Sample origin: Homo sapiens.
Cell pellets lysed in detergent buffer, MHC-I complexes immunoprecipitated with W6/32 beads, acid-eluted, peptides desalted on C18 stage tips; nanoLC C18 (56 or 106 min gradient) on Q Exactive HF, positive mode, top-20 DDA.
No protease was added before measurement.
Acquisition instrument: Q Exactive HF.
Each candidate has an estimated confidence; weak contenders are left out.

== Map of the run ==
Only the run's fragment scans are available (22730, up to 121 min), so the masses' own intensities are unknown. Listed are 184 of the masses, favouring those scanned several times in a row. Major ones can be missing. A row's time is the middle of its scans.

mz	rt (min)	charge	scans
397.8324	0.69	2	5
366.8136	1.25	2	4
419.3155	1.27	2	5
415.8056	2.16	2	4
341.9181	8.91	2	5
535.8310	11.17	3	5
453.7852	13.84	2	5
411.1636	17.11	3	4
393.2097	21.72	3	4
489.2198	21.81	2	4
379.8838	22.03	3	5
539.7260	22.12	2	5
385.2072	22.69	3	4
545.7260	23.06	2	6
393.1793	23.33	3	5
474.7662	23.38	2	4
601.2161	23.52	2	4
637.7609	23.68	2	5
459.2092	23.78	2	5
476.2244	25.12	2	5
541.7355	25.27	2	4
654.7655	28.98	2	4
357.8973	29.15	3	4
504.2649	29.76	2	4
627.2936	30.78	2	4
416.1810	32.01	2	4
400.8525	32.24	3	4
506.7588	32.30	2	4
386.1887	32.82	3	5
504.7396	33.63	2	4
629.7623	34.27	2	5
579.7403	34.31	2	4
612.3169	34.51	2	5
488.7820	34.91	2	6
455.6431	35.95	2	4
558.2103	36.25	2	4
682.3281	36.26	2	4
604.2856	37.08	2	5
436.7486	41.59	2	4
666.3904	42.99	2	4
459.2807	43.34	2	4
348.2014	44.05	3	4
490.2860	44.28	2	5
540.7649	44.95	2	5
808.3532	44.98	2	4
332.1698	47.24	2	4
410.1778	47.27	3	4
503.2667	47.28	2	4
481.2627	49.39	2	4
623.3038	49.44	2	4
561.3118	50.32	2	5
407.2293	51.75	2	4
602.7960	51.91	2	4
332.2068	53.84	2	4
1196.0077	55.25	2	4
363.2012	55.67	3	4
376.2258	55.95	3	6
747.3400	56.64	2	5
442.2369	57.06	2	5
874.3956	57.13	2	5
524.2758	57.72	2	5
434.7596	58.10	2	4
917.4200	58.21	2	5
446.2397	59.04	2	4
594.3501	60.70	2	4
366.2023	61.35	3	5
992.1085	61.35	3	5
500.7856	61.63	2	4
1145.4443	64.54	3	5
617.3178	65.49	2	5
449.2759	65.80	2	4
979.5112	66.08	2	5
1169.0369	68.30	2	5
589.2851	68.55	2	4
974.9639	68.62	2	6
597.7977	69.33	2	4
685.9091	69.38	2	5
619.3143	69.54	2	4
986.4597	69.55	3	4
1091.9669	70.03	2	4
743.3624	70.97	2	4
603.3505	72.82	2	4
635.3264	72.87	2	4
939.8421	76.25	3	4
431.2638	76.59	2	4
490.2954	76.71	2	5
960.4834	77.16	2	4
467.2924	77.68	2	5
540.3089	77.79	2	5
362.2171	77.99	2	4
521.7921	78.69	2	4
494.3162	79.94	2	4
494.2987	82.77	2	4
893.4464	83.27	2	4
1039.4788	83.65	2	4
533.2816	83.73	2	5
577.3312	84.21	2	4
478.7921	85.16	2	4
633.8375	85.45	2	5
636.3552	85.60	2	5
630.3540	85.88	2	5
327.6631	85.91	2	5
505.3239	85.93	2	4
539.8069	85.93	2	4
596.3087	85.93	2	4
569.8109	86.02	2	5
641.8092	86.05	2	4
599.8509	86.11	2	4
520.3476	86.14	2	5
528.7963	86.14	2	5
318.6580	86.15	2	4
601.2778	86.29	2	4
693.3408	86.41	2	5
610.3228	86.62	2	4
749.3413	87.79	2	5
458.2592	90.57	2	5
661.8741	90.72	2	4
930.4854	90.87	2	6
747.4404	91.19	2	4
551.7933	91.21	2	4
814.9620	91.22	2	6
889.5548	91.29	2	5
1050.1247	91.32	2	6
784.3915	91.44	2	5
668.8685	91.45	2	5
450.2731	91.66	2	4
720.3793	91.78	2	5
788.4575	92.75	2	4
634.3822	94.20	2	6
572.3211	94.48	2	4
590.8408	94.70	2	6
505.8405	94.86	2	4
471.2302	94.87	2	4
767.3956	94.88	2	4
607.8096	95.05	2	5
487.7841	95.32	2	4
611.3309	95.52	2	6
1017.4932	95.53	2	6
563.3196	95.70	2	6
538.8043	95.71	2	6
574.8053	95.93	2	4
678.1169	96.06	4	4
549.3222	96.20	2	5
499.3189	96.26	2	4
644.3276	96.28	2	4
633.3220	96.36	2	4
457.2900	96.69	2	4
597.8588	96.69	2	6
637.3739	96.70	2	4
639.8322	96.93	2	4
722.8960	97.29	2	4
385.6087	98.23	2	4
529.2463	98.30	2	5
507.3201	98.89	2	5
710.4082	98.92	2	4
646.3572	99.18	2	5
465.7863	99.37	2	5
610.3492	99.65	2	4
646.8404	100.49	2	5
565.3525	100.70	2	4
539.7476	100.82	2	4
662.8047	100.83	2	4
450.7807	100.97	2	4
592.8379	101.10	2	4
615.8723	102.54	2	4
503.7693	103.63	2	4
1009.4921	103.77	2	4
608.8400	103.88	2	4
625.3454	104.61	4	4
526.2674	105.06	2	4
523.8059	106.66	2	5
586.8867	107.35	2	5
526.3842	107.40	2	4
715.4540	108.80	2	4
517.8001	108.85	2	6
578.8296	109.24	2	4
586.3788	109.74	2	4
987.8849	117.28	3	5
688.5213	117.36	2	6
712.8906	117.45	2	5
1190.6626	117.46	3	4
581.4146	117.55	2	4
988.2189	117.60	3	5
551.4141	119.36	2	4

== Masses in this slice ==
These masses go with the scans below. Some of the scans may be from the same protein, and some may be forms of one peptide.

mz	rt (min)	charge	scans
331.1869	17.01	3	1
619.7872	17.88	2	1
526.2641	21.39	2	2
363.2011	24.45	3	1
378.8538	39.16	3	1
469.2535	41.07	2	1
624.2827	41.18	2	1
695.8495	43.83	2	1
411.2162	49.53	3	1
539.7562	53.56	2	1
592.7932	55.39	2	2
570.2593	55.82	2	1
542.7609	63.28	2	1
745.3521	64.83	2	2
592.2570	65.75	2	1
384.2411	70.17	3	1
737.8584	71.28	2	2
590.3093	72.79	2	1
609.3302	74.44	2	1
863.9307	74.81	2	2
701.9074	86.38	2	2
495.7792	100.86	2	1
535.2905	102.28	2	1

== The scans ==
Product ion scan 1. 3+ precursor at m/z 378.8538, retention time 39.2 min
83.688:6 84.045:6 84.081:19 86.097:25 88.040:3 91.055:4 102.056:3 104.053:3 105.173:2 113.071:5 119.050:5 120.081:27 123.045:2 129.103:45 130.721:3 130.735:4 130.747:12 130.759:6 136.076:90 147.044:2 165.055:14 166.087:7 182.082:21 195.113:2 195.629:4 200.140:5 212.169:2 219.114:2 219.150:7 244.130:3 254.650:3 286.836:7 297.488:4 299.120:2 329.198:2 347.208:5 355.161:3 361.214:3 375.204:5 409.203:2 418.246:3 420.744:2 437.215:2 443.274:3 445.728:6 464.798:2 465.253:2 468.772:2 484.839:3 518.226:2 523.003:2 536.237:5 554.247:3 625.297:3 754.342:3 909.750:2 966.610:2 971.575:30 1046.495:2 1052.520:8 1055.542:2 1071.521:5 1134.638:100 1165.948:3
Fragment matches: 182.082 y1 | 200.140 b2 | 347.208 b3 | 625.297 b5 | 754.342 b6 | 329.198 b3-H2O | 536.237 int DYEK | 84.045 imm(E-H2O) | 84.081 imm(K-NH3) | 88.040 imm(D) | 102.056 imm(E) | 120.081 imm(F) | 136.076 imm(Y)
Putative IDs:
1. KAFDYEKAY (good, 95%)
From: Mothers against decapentaplegic homolog 7 (SMAD7, O15105)

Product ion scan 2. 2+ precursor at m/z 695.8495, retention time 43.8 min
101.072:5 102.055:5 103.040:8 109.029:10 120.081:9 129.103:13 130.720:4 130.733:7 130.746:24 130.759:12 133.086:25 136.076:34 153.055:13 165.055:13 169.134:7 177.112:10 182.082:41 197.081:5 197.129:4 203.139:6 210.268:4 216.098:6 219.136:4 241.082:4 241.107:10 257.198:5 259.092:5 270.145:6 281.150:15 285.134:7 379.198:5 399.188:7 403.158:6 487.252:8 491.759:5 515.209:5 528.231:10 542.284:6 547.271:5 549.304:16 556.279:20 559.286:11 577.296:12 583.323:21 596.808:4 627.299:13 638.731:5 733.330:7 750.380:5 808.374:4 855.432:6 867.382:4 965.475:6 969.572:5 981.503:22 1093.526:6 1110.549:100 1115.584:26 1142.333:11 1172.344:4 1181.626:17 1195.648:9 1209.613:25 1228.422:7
Fragment matches: 182.082 y1 | 281.150 y2 | 808.374 y7 | 257.198 b2 | 583.323 b4 | 981.503 b8 | 1110.549 b9 | 1209.613 b10 | 1093.526 b9-NH3 | 547.271 b9-NH3 2+ | 1181.626 a10 | 270.145 int PTA | 399.188 int PTAE | 528.231 int PTAEE | 627.299 int PTAEEV | 102.055 imm(E) | 136.076 imm(Y)
Putative IDs:
1. KKYYPTAEEVY (firm, 99%)
From: 116 kDa U5 small nuclear ribonucleoprotein component (EFTUD2, Q15029)

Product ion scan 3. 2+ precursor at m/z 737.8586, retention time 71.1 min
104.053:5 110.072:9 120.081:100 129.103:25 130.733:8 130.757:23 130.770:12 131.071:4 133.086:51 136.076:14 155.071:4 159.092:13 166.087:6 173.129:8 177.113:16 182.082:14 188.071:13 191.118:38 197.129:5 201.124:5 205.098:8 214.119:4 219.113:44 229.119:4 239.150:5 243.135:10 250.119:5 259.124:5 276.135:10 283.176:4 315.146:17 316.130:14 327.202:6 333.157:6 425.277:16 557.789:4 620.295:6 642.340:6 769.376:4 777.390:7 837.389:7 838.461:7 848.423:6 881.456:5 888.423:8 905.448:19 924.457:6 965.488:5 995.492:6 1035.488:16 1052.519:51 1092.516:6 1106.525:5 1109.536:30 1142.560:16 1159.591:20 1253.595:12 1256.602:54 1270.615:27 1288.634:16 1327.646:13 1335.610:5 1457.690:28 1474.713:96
Fragment matches: 205.098 y1 | 333.157 y2 | 837.389 y6 | 965.488 y7 | 1052.519 y8 | 1109.536 y9 | 1256.602 y10 | 1327.646 y11 | 219.113 b2 | 881.456 b8 | 995.492 b9 | 1142.560 b10 | 1270.615 b11 | 315.146 y2-H2O | 316.130 y2-NH3 | 1035.488 y8-NH3 | 1092.516 y9-NH3 | 620.295 y10-NH3 2+ | 1253.595 b11-NH3 | 191.118 a2 | 1474.713 precursor | 276.135 int FQ | 120.081 imm(F) | 159.092 imm(W)
Putative IDs:
1. FAFGSKDKNFQW (firm, 99%)
From: E3 SUMO-protein ligase RanBP2 (RANBP2, P49792)

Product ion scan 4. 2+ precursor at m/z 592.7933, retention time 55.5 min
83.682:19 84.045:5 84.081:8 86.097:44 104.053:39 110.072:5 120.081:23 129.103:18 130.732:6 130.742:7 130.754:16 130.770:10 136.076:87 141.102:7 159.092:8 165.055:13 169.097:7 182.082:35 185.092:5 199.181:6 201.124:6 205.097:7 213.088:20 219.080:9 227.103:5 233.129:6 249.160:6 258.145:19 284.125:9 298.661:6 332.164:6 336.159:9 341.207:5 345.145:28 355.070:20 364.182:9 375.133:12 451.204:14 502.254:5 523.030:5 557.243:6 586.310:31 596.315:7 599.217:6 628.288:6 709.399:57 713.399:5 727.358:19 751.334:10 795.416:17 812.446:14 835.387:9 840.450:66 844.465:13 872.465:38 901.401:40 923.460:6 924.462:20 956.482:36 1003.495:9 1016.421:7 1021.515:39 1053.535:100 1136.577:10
Fragment matches: 182.082 y1 | 345.145 y2 | 713.399 y5 | 956.482 y7 | 1053.535 y8 | 628.288 b5 | 727.358 b6 | 364.182 b6 2+ | 1003.495 b8 | 502.254 b8 2+ | 185.092 int PD-CO | 213.088 int PD | 596.315 int PDQRV | 709.399 int PDQRVI | 84.045 imm(Q-NH3) | 86.097 imm(L/I) | 104.053 imm(M) | 136.076 imm(Y)
Putative IDs:
1. MPDQRVIYY (firm, 99%)
From: Centrosomal P4.1-associated protein (CPAP, Q9HC77)

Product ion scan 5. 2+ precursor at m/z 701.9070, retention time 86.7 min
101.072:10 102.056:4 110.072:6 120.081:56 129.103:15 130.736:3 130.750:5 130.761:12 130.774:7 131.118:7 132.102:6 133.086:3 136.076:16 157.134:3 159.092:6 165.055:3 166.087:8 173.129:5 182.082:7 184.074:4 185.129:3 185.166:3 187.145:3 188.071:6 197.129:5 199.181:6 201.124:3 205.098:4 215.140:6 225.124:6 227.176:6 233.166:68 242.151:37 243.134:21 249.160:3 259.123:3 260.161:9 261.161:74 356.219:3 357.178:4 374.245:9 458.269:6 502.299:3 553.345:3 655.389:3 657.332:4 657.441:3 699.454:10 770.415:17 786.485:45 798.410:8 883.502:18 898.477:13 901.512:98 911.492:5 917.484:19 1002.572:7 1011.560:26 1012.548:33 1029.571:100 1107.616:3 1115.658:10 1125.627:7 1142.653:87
Fragment matches: 132.102 y1 | 260.161 y2 | 699.454 y6 | 786.485 y7 | 901.512 y8 | 1029.571 y9 | 1142.653 y10 | 261.161 b2 | 374.245 b3 | 502.299 b4 | 917.484 b8 | 242.151 y2-H2O | 243.134 y2-NH3 | 356.219 y3-NH3 | 883.502 y8-H2O | 1011.560 y9-H2O | 233.166 a2 | 199.181 int LL-CO | 227.176 int LL | 357.178 int LQD | 101.072 imm(Q) | 120.081 imm(F)
Putative IDs:
1. FLLQDSGRILQL (firm, 99%)
From: tRNA (34-2'-O)-methyltransferase regulator WDR6 (WDR6, Q9NNW5)

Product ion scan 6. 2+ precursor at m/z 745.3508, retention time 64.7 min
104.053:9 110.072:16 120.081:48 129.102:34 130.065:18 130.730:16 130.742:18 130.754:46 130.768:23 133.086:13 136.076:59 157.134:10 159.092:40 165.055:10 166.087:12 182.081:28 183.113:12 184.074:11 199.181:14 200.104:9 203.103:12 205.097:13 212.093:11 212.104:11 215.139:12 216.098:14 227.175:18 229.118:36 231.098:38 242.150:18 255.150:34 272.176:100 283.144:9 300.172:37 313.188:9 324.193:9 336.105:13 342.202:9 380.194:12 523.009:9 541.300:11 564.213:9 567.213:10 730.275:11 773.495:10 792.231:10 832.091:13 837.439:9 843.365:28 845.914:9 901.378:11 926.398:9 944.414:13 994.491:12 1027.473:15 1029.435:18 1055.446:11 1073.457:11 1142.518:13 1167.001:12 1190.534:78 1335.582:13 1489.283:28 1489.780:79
Fragment matches: 1027.473 y9 | 1190.534 y10 | 300.172 b2 | 901.378 b7 | 1029.435 b8 | 1142.518 b9 | 229.118 y2-H2O | 272.176 a2 | 110.072 imm(H) | 136.076 imm(Y) | 159.092 imm(W)
Putative IDs:
1. WLYGEDHQITEV (good, 90%)
From: Branched-chain-amino-acid aminotransferase, cytosolic (BCAT1, P54687)

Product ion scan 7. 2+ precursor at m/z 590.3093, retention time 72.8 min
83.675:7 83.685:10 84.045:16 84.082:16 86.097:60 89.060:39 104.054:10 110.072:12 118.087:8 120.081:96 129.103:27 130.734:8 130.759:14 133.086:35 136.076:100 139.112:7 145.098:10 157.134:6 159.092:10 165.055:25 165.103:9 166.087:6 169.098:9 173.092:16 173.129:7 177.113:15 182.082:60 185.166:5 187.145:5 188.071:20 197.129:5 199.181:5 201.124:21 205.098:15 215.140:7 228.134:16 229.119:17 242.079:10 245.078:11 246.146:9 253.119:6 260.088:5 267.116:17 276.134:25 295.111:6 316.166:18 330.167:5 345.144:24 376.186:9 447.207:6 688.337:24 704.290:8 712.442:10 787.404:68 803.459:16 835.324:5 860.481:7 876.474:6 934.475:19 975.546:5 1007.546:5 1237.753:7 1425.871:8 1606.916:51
Fragment matches: 118.087 y1 | 246.146 y2 | 688.337 b6 | 787.404 b7 | 934.475 b8 | 228.134 y2-H2O | 229.119 y2-NH3 | 376.186 y3-NH3 | 84.045 imm(E-H2O) | 84.082 imm(K-NH3) | 86.097 imm(L/I) | 104.054 imm(M) | 120.081 imm(F)
Putative IDs:
1. KMLDEAVFQV (good, 90%)
From: Neuron navigator 1 (NAV1, Q8NEY1)

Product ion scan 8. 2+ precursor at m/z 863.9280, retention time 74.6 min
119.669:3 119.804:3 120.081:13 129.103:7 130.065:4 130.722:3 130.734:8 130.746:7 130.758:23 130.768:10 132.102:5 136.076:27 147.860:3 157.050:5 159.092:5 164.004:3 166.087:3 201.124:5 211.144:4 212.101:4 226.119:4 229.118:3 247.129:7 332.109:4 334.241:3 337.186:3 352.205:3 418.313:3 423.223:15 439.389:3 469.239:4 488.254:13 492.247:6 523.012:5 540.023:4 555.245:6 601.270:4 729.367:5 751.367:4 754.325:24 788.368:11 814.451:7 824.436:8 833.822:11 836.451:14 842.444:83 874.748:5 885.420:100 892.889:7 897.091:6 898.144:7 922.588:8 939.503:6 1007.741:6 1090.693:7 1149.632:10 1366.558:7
Fragment matches: 132.102 y1 | 247.129 y2 | 788.368 y7 | 885.420 y8 | 488.254 b4 | 729.367 b7 | 842.444 b8 | 939.503 b9 | 1149.632 b11 | 229.118 y2-H2O | 824.436 b8-H2O | 814.451 a8 | 201.124 int SL | 211.144 int LP | 332.109 int DSE | 423.223 int PPLD
Putative IDs:
1. KLMDPGSLPPLDSEDL (good, 90%)
From: ETS translocation variant 4 (ETV4, P43268)

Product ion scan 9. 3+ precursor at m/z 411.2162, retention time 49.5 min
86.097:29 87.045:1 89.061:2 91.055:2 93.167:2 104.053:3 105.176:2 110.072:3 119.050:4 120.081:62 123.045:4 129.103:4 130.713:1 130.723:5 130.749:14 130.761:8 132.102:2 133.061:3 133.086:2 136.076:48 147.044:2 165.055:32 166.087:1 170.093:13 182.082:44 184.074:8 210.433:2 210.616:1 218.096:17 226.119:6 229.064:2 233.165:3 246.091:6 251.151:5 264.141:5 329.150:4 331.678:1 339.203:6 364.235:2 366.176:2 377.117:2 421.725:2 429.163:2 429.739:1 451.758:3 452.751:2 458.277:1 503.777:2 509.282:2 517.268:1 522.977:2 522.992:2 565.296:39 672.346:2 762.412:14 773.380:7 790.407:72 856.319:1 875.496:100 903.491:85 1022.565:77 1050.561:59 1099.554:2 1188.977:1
Fragment matches: 182.082 y1 | 329.150 y2 | 565.296 b4 | 331.678 b5 2+ | 790.407 b6 | 903.491 b7 | 1050.561 b8 | 773.380 b6-NH3 | 517.268 b8-NH3 2+ | 762.412 a6 | 875.496 a7 | 1022.565 a8 | 226.119 int PQ | 339.203 int PQL | 86.097 imm(L/I) | 110.072 imm(H) | 120.081 imm(F) | 136.076 imm(Y)
Putative IDs:
1. RHRDPQLFY (firm, 99%)
From: Vacuolar protein sorting-associated protein 18 homolog (VPS18, Q9P253)

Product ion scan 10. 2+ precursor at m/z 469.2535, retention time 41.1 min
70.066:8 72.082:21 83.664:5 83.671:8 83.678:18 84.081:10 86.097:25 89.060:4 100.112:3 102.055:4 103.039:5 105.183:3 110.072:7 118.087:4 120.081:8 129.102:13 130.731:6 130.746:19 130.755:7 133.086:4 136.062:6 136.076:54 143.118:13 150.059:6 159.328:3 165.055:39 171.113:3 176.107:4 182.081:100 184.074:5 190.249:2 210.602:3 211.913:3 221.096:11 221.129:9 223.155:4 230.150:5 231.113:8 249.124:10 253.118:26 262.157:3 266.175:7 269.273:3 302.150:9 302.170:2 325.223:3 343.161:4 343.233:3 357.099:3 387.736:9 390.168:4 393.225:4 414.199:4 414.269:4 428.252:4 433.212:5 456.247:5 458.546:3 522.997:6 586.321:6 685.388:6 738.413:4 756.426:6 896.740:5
Fragment matches: 182.081 y1 | 253.118 y2 | 230.150 b2 | 343.233 b3 | 586.321 b6 | 685.388 b7 | 756.426 b8 | 325.223 b3-H2O | 738.413 b8-H2O | 143.118 int VA-CO | 171.113 int VA | 343.161 int EGGV | 428.252 int KLEG | 72.082 imm(V) | 84.081 imm(K-NH3) | 86.097 imm(L/I) | 102.055 imm(E) | 136.076 imm(Y)
Putative IDs:
1. TKLEGGVAY (firm, 99%)
From: Aminoacylase-1 (ACY1, Q03154)

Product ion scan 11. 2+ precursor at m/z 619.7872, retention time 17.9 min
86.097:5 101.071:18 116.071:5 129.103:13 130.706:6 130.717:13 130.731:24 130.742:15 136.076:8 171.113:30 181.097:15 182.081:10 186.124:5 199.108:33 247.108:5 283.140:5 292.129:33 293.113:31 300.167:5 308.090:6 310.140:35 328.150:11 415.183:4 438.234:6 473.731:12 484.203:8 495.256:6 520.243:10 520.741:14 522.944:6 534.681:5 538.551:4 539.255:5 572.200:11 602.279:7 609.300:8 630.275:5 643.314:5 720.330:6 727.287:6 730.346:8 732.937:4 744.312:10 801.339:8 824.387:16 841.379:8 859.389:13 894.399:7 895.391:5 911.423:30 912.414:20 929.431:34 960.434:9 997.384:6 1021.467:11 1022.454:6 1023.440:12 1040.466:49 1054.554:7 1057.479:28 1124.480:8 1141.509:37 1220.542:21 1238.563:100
Fragment matches: 182.081 y1 | 310.140 y2 | 438.234 y3 | 495.256 y4 | 609.300 y5 | 824.387 y7 | 911.423 y8 | 1040.466 y9 | 520.741 y9 2+ | 1141.509 y10 | 199.108 b2 | 328.150 b3 | 415.183 b4 | 630.275 b6 | 744.312 b7 | 801.339 b8 | 929.431 b9 | 1057.479 b10 | 292.129 y2-H2O | 293.113 y2-NH3 | 720.330 y6-NH3 | 894.399 y8-NH3 | 1022.454 y9-H2O | 1023.440 y9-NH3 | 1124.480 y10-NH3 | 181.097 b2-H2O | 484.203 b5-H2O | 727.287 b7-NH3 | 912.414 b9-NH3 | 520.243 b10-H2O 2+ | 171.113 a2 | 602.279 a6 | 1238.563 precursor | 186.124 int GK | 300.167 int NGK | 101.071 imm(Q) | 136.076 imm(Y)
Putative IDs:
1. PTESSQNGKQY (firm, 99%)
From: ADP-sugar pyrophosphatase (NUDT5, Q9UKK9)

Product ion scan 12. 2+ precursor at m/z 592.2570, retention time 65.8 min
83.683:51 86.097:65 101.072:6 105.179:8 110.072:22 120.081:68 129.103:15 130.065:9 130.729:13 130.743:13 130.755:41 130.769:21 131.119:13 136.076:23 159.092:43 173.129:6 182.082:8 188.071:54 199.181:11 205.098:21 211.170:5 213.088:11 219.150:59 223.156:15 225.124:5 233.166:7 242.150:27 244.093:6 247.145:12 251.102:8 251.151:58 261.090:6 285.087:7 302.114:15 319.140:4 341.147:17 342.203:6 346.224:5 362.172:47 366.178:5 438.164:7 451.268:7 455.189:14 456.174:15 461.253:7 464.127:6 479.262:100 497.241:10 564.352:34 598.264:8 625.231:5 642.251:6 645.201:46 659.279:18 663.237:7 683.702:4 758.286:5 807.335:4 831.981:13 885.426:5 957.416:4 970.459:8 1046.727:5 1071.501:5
Fragment matches: 205.098 y1 | 319.140 y2 | 659.279 y5 | 247.145 b2 | 362.172 b3 | 302.114 y2-NH3 | 642.251 y5-NH3 | 219.150 a2 | 341.147 int PDQ | 455.189 int PDQN | 101.072 imm(Q) | 120.081 imm(F) | 136.076 imm(Y) | 159.092 imm(W)
Putative IDs:
1. FVDYPDQNW (firm, 99%)
From: Insulin-like growth factor 2 mRNA-binding protein 2 (IGF2BP2, Q9Y6M1)

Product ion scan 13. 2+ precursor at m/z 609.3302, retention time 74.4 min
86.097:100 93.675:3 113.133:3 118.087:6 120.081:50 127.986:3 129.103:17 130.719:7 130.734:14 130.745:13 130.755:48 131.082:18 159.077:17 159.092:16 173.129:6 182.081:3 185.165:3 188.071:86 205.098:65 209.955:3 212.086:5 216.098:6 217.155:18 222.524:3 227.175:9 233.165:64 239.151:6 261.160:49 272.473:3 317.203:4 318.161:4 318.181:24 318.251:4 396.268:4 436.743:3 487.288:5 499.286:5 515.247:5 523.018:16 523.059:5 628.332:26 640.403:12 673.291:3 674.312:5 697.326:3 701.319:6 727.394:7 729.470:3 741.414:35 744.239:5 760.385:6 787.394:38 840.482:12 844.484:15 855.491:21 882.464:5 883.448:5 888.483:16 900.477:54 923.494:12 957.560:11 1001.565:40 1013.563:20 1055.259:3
Fragment matches: 205.098 y1 | 318.181 y2 | 729.470 y6 | 844.484 y7 | 159.077 b2 | 674.312 b7 | 787.394 b8 | 900.477 b9 | 1013.563 b10 | 882.464 b9-H2O | 883.448 b9-NH3 | 131.082 a2 | 86.097 imm(L/I) | 159.092 imm(W)
Putative IDs:
1. SASQDGKLIIW (firm, 99%)
From: Guanine nucleotide-binding protein G(I)/G(S)/G(T) subunit beta-2 (GNB2, P62879) (or a close relative)

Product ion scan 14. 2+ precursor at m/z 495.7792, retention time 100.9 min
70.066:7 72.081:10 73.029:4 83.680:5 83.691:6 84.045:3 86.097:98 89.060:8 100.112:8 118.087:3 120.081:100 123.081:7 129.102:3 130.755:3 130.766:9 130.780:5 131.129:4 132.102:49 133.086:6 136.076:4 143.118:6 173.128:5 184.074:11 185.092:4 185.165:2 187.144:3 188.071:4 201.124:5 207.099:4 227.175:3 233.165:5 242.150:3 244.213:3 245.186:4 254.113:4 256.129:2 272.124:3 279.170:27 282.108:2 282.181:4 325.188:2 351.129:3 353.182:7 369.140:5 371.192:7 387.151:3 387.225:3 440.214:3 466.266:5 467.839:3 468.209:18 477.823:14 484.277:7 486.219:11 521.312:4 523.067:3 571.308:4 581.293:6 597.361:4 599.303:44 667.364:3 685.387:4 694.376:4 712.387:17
Fragment matches: 132.102 y1 | 279.170 y2 | 387.151 b4 | 486.219 b5 | 599.303 b6 | 712.387 b7 | 282.108 b3-H2O | 369.140 b4-H2O | 468.209 b5-H2O | 581.293 b6-H2O | 694.376 b7-H2O | 185.092 a2 | 272.124 a3 | 571.308 a6 | 227.175 int LL | 371.192 int PSSV | 387.225 int SSVL | 484.277 int PSSVL | 597.361 int PSSVLL | 70.066 imm(P) | 72.081 imm(V) | 86.097 imm(L/I) | 120.081 imm(F)
Putative IDs:
1. DPSSVLLFL (firm, 98%)
From: Ras-related protein Rab-34 (RAB34, Q9BZG1)

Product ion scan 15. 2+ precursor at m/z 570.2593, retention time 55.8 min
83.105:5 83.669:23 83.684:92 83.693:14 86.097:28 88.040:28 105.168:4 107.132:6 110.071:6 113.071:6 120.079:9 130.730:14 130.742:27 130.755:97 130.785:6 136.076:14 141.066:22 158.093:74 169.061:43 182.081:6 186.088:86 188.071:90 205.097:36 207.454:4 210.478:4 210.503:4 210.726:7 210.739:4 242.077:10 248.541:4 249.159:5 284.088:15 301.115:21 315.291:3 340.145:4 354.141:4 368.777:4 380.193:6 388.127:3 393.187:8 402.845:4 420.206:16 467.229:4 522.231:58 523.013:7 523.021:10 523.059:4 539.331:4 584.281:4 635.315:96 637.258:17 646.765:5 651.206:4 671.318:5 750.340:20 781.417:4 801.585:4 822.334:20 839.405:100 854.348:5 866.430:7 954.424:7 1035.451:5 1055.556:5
Fragment matches: 205.097 y1 | 584.281 y4 | 671.318 y5 | 839.405 y7 | 420.206 y7 2+ | 954.424 y8 | 186.088 b2 | 301.115 b3 | 822.334 b8 | 169.061 b2-NH3 | 284.088 b3-NH3 | 158.093 a2 | 354.141 int SHE | 380.193 int HEI | 393.187 int PASH | 467.229 int SHEI | 522.231 int PASHE | 635.315 int PASHEI | 86.097 imm(L/I) | 88.040 imm(D) | 110.071 imm(H)
Putative IDs:
1. NADPASHEIW (firm, 99%)
From: Sphingomyelin phosphodiesterase 4 (SMPD4, Q9NXE4)

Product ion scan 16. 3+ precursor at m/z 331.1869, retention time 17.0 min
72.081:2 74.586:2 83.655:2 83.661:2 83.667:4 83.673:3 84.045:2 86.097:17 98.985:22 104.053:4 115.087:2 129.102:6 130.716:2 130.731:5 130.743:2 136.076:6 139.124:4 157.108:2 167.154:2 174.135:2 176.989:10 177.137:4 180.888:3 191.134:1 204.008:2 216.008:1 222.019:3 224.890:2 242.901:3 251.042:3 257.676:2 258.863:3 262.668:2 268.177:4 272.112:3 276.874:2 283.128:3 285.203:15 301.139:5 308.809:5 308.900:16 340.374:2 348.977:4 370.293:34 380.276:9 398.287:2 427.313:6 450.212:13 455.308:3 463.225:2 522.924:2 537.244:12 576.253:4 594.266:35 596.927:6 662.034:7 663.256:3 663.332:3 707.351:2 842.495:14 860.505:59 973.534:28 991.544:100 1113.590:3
Fragment matches: 450.212 y4 | 537.244 y5 | 594.266 y6 | 707.351 y7 | 285.203 b2 | 398.287 b3 | 455.308 b4 | 842.495 b8 | 576.253 y6-H2O | 268.177 b2-NH3 | 380.276 b3-H2O | 191.134 b3-NH3 2+ | 262.668 b5-H2O 2+ | 370.293 a3 | 427.313 a4 | 991.544 precursor | 86.097 imm(L/I) | 104.053 imm(M)
Putative IDs:
1. RKIGSSRGM (firm, 99%)
From: DNA replication licensing factor MCM4 (MCM4, P33991)

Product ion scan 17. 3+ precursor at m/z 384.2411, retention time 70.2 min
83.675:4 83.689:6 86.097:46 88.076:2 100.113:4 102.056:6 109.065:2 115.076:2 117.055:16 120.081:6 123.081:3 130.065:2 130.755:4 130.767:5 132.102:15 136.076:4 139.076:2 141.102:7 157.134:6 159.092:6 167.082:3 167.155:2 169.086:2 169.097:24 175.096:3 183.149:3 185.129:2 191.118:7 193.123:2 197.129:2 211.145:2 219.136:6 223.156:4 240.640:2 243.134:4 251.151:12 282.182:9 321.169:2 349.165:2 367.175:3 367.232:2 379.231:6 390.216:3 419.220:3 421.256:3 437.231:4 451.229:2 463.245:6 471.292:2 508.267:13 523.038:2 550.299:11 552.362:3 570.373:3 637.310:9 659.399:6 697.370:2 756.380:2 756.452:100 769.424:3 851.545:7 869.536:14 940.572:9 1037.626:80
Fragment matches: 659.399 y5 | 756.452 y6 | 869.536 y7 | 940.572 y8 | 1037.626 y9 | 211.145 b2 | 282.182 b3 | 183.149 a2 | 141.102 int PA-CO | 157.134 int AL-CO | 169.097 int PA | 185.129 int AL | 379.231 int PALP | 552.362 int PGIRK | 86.097 imm(L/I) | 159.092 imm(W)
Putative IDs:
1. LPALPGIRKW (firm, 99%)
From: E3 SUMO-protein ligase RanBP2 (RANBP2, P49792) (or a close relative)

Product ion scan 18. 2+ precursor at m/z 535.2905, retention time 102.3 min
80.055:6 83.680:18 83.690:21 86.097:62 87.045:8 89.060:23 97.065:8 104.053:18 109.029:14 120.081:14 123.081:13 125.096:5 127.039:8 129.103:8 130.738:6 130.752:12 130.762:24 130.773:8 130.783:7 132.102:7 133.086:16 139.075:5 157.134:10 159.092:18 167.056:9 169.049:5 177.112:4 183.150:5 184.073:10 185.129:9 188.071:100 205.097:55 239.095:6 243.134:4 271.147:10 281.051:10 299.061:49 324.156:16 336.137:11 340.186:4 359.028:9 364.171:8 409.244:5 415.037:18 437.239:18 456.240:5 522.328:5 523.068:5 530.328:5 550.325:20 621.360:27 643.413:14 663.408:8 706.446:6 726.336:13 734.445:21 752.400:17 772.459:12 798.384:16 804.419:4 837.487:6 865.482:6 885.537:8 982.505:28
Fragment matches: 205.097 y1 | 336.137 y2 | 437.239 b4 | 550.325 b5 | 663.408 b6 | 734.445 b7 | 865.482 b8 | 183.150 a2 | 409.244 a4 | 522.328 a5 | 706.446 a7 | 837.487 a8 | 324.156 int PPE | 340.186 int PEL | 621.360 int PPELLA | 86.097 imm(L/I) | 104.053 imm(M) | 159.092 imm(W)
Putative IDs:
1. LPPELLAMW (firm, 99%)
From: UDP-GlcNAc:betaGal beta-1,3-N-acetylglucosaminyltransferase 7 (B3GNT7, Q8NFL0)

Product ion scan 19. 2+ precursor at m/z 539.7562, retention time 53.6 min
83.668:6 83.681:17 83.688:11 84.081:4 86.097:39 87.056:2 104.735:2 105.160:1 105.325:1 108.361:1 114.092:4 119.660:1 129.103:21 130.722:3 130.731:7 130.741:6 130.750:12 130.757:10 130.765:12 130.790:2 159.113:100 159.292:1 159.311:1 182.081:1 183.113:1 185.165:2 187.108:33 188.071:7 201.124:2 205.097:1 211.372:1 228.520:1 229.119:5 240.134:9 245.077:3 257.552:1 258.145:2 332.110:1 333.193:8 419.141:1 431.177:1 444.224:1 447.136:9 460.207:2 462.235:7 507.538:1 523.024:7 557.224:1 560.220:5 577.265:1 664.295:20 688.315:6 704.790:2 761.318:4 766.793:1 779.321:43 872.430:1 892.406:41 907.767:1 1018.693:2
Fragment matches: 205.097 y1 | 333.193 y2 | 462.235 y3 | 577.265 y4 | 664.295 y5 | 779.321 y6 | 892.406 y7 | 187.108 b2 | 444.224 y3-H2O | 761.318 y6-H2O | 159.113 a2 | 201.124 int ID-CO | 229.119 int ID | 240.134 int EK-H2O | 245.077 int DE | 258.145 int EK | 332.110 int SDE | 431.177 int IDSD | 447.136 int DSDE | 460.207 int SDEK | 84.081 imm(K-NH3) | 86.097 imm(L/I)
Putative IDs:
1. SVIDSDEKW (firm, 99%)
From: Metal-response element-binding transcription factor 2 (MTF2, Q9Y483)

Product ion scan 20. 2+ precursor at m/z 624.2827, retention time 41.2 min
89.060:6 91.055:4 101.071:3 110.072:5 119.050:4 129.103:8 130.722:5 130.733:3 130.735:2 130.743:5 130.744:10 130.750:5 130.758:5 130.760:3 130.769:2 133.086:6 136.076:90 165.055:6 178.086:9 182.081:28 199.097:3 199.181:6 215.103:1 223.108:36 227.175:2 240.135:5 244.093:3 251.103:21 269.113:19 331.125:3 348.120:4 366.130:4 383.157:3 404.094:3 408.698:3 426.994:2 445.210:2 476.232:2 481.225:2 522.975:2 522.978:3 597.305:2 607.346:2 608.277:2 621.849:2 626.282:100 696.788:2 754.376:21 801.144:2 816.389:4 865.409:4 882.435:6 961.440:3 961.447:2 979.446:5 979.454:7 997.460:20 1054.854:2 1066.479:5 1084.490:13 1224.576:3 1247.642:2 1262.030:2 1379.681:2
Fragment matches: 182.081 y1 | 269.113 y2 | 626.282 y5 | 754.376 y6 | 882.435 y7 | 997.460 y8 | 1084.490 y9 | 251.103 b2 | 366.130 b3 | 816.389 b7 | 408.698 b7 2+ | 979.454 b8 | 1066.479 b9 | 608.277 y5-H2O | 865.409 y7-NH3 | 348.120 b3-H2O | 961.440 b8-H2O | 481.225 b8-H2O 2+ | 223.108 a2 | 244.093 int DQ | 331.125 int SDQ | 445.210 int PPYS | 101.071 imm(Q) | 136.076 imm(Y)
Putative IDs:
1. YSDQKPPYSY (firm, 99%)
From: Forkhead box protein B1 (FOXB1, Q99853) (or a close relative)

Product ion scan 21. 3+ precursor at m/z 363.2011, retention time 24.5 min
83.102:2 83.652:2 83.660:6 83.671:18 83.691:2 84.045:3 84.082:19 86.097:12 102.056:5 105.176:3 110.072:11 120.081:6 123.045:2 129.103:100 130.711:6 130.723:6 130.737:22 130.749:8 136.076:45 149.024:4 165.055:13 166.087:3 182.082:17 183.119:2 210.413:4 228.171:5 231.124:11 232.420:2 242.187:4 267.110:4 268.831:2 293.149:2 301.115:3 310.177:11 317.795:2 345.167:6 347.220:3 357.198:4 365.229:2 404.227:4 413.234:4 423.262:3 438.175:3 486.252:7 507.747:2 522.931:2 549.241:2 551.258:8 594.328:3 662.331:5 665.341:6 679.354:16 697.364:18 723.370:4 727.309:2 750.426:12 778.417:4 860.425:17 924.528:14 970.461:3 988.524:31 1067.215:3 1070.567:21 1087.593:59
Fragment matches: 182.082 y1 | 310.177 y2 | 423.262 y3 | 594.328 y5 | 723.370 y6 | 860.425 y7 | 988.524 y8 | 228.171 b2 | 365.229 b3 | 183.119 b3 2+ | 665.341 b6 | 778.417 b7 | 293.149 y2-NH3 | 486.252 y8-NH3 2+ | 347.220 b3-H2O | 750.426 a7 | 357.198 precursor-H2O 3+ | 1087.593 precursor | 301.115 int EGN | 438.175 int HEGN | 84.045 imm(E-H2O) | 84.082 imm(K-NH3) | 86.097 imm(L/I) | 102.056 imm(E) | 110.072 imm(H) | 136.076 imm(Y)
Putative IDs:
1. VKHEGNIKY (firm, 99%)
From: DNA (cytosine-5)-methyltransferase 3B (DNMT3B, Q9UBC3)

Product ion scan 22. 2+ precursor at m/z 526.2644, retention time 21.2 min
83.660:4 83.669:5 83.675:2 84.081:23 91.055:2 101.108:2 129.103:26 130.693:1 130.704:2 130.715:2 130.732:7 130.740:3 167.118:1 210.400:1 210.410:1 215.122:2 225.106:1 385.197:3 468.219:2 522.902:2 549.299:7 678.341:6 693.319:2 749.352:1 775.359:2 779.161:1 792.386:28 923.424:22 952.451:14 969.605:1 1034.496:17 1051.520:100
Fragment matches: 549.299 y5 | 678.341 y6 | 792.386 y7 | 923.424 y8 | 775.359 y7-NH3 | 101.108 a1 | 1051.520 precursor | 84.081 imm(K-NH3)
Putative IDs:
1. KMNESTRSV (firm, 99%)
From: DNA replication licensing factor MCM4 (MCM4, P33991)

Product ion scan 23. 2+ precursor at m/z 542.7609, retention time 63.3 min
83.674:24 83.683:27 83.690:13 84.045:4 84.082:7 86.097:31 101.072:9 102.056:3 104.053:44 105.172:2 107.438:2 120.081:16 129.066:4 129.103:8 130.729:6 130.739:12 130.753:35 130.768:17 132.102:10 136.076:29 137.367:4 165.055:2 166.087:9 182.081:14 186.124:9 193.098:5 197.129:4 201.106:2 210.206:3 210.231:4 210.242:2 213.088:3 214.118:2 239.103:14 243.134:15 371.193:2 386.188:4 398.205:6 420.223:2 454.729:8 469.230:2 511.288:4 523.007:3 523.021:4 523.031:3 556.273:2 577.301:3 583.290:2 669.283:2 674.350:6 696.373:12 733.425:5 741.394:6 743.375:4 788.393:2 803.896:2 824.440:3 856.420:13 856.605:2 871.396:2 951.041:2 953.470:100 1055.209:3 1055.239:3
Fragment matches: 166.087 y1 | 556.273 y4 | 741.394 y6 | 371.193 y6 2+ | 856.420 y7 | 953.470 y8 | 201.106 a2 | 186.124 int GK | 213.088 int PD | 398.205 int PDGK | 511.288 int PDGKL | 674.350 int PDGKLY | 84.082 imm(K-NH3) | 86.097 imm(L/I) | 104.053 imm(M) | 120.081 imm(F) | 136.076 imm(Y)
Putative IDs:
1. MPDGKLYNF (firm, 99%)
From: Zinc finger MYM-type protein 2 (ZMYM2, Q9UBW7)

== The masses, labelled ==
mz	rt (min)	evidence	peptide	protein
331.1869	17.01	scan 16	RKIGSSRGM	MCM4
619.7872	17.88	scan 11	PTESSQNGKQY	NUDT5
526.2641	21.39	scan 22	KMNESTRSV	MCM4
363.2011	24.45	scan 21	VKHEGNIKY	DNMT3B
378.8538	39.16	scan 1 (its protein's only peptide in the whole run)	KAFDYEKAY	SMAD7 (rests on one peptide)
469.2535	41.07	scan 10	TKLEGGVAY	ACY1
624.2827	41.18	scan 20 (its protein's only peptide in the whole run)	YSDQKPPYSY	FOXB1 (or a close relative) (rests on one peptide)
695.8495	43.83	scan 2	KKYYPTAEEVY	EFTUD2
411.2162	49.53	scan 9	RHRDPQLFY	VPS18
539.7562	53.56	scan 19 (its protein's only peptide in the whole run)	SVIDSDEKW	MTF2 (rests on one peptide)
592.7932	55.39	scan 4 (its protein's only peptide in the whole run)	MPDQRVIYY	CPAP (rests on one peptide)
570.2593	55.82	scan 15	NADPASHEIW	SMPD4
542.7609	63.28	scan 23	MPDGKLYNF	ZMYM2
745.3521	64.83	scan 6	WLYGEDHQITEV	BCAT1
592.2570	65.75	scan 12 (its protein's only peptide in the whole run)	FVDYPDQNW	IGF2BP2 (rests on one peptide)
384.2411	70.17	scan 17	LPALPGIRKW	RANBP2 (or a close relative)
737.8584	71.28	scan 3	FAFGSKDKNFQW	RANBP2
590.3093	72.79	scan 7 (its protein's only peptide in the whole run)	KMLDEAVFQV	NAV1 (rests on one peptide)
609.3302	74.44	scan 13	SASQDGKLIIW	GNB2 (or a close relative)
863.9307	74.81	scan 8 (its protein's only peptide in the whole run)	KLMDPGSLPPLDSEDL	ETV4 (rests on one peptide)
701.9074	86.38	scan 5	FLLQDSGRILQL	WDR6
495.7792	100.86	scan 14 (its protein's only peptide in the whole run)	DPSSVLLFL	RAB34 (rests on one peptide)
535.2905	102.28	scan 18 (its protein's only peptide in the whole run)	LPPELLAMW	B3GNT7 (rests on one peptide)

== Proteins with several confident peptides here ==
- Scans 3 and 17: 2 peptides of E3 SUMO-protein ligase RanBP2 (RANBP2, P49792). These scans cover residues 447-456 and 2861-2872 of its 3224 residues. 1 of the peptides could also come from a close relative.
- Scans 16 and 22: 2 peptides of DNA replication licensing factor MCM4 (MCM4, P33991). These scans cover residues 578-586 and 718-726 of its 863 residues.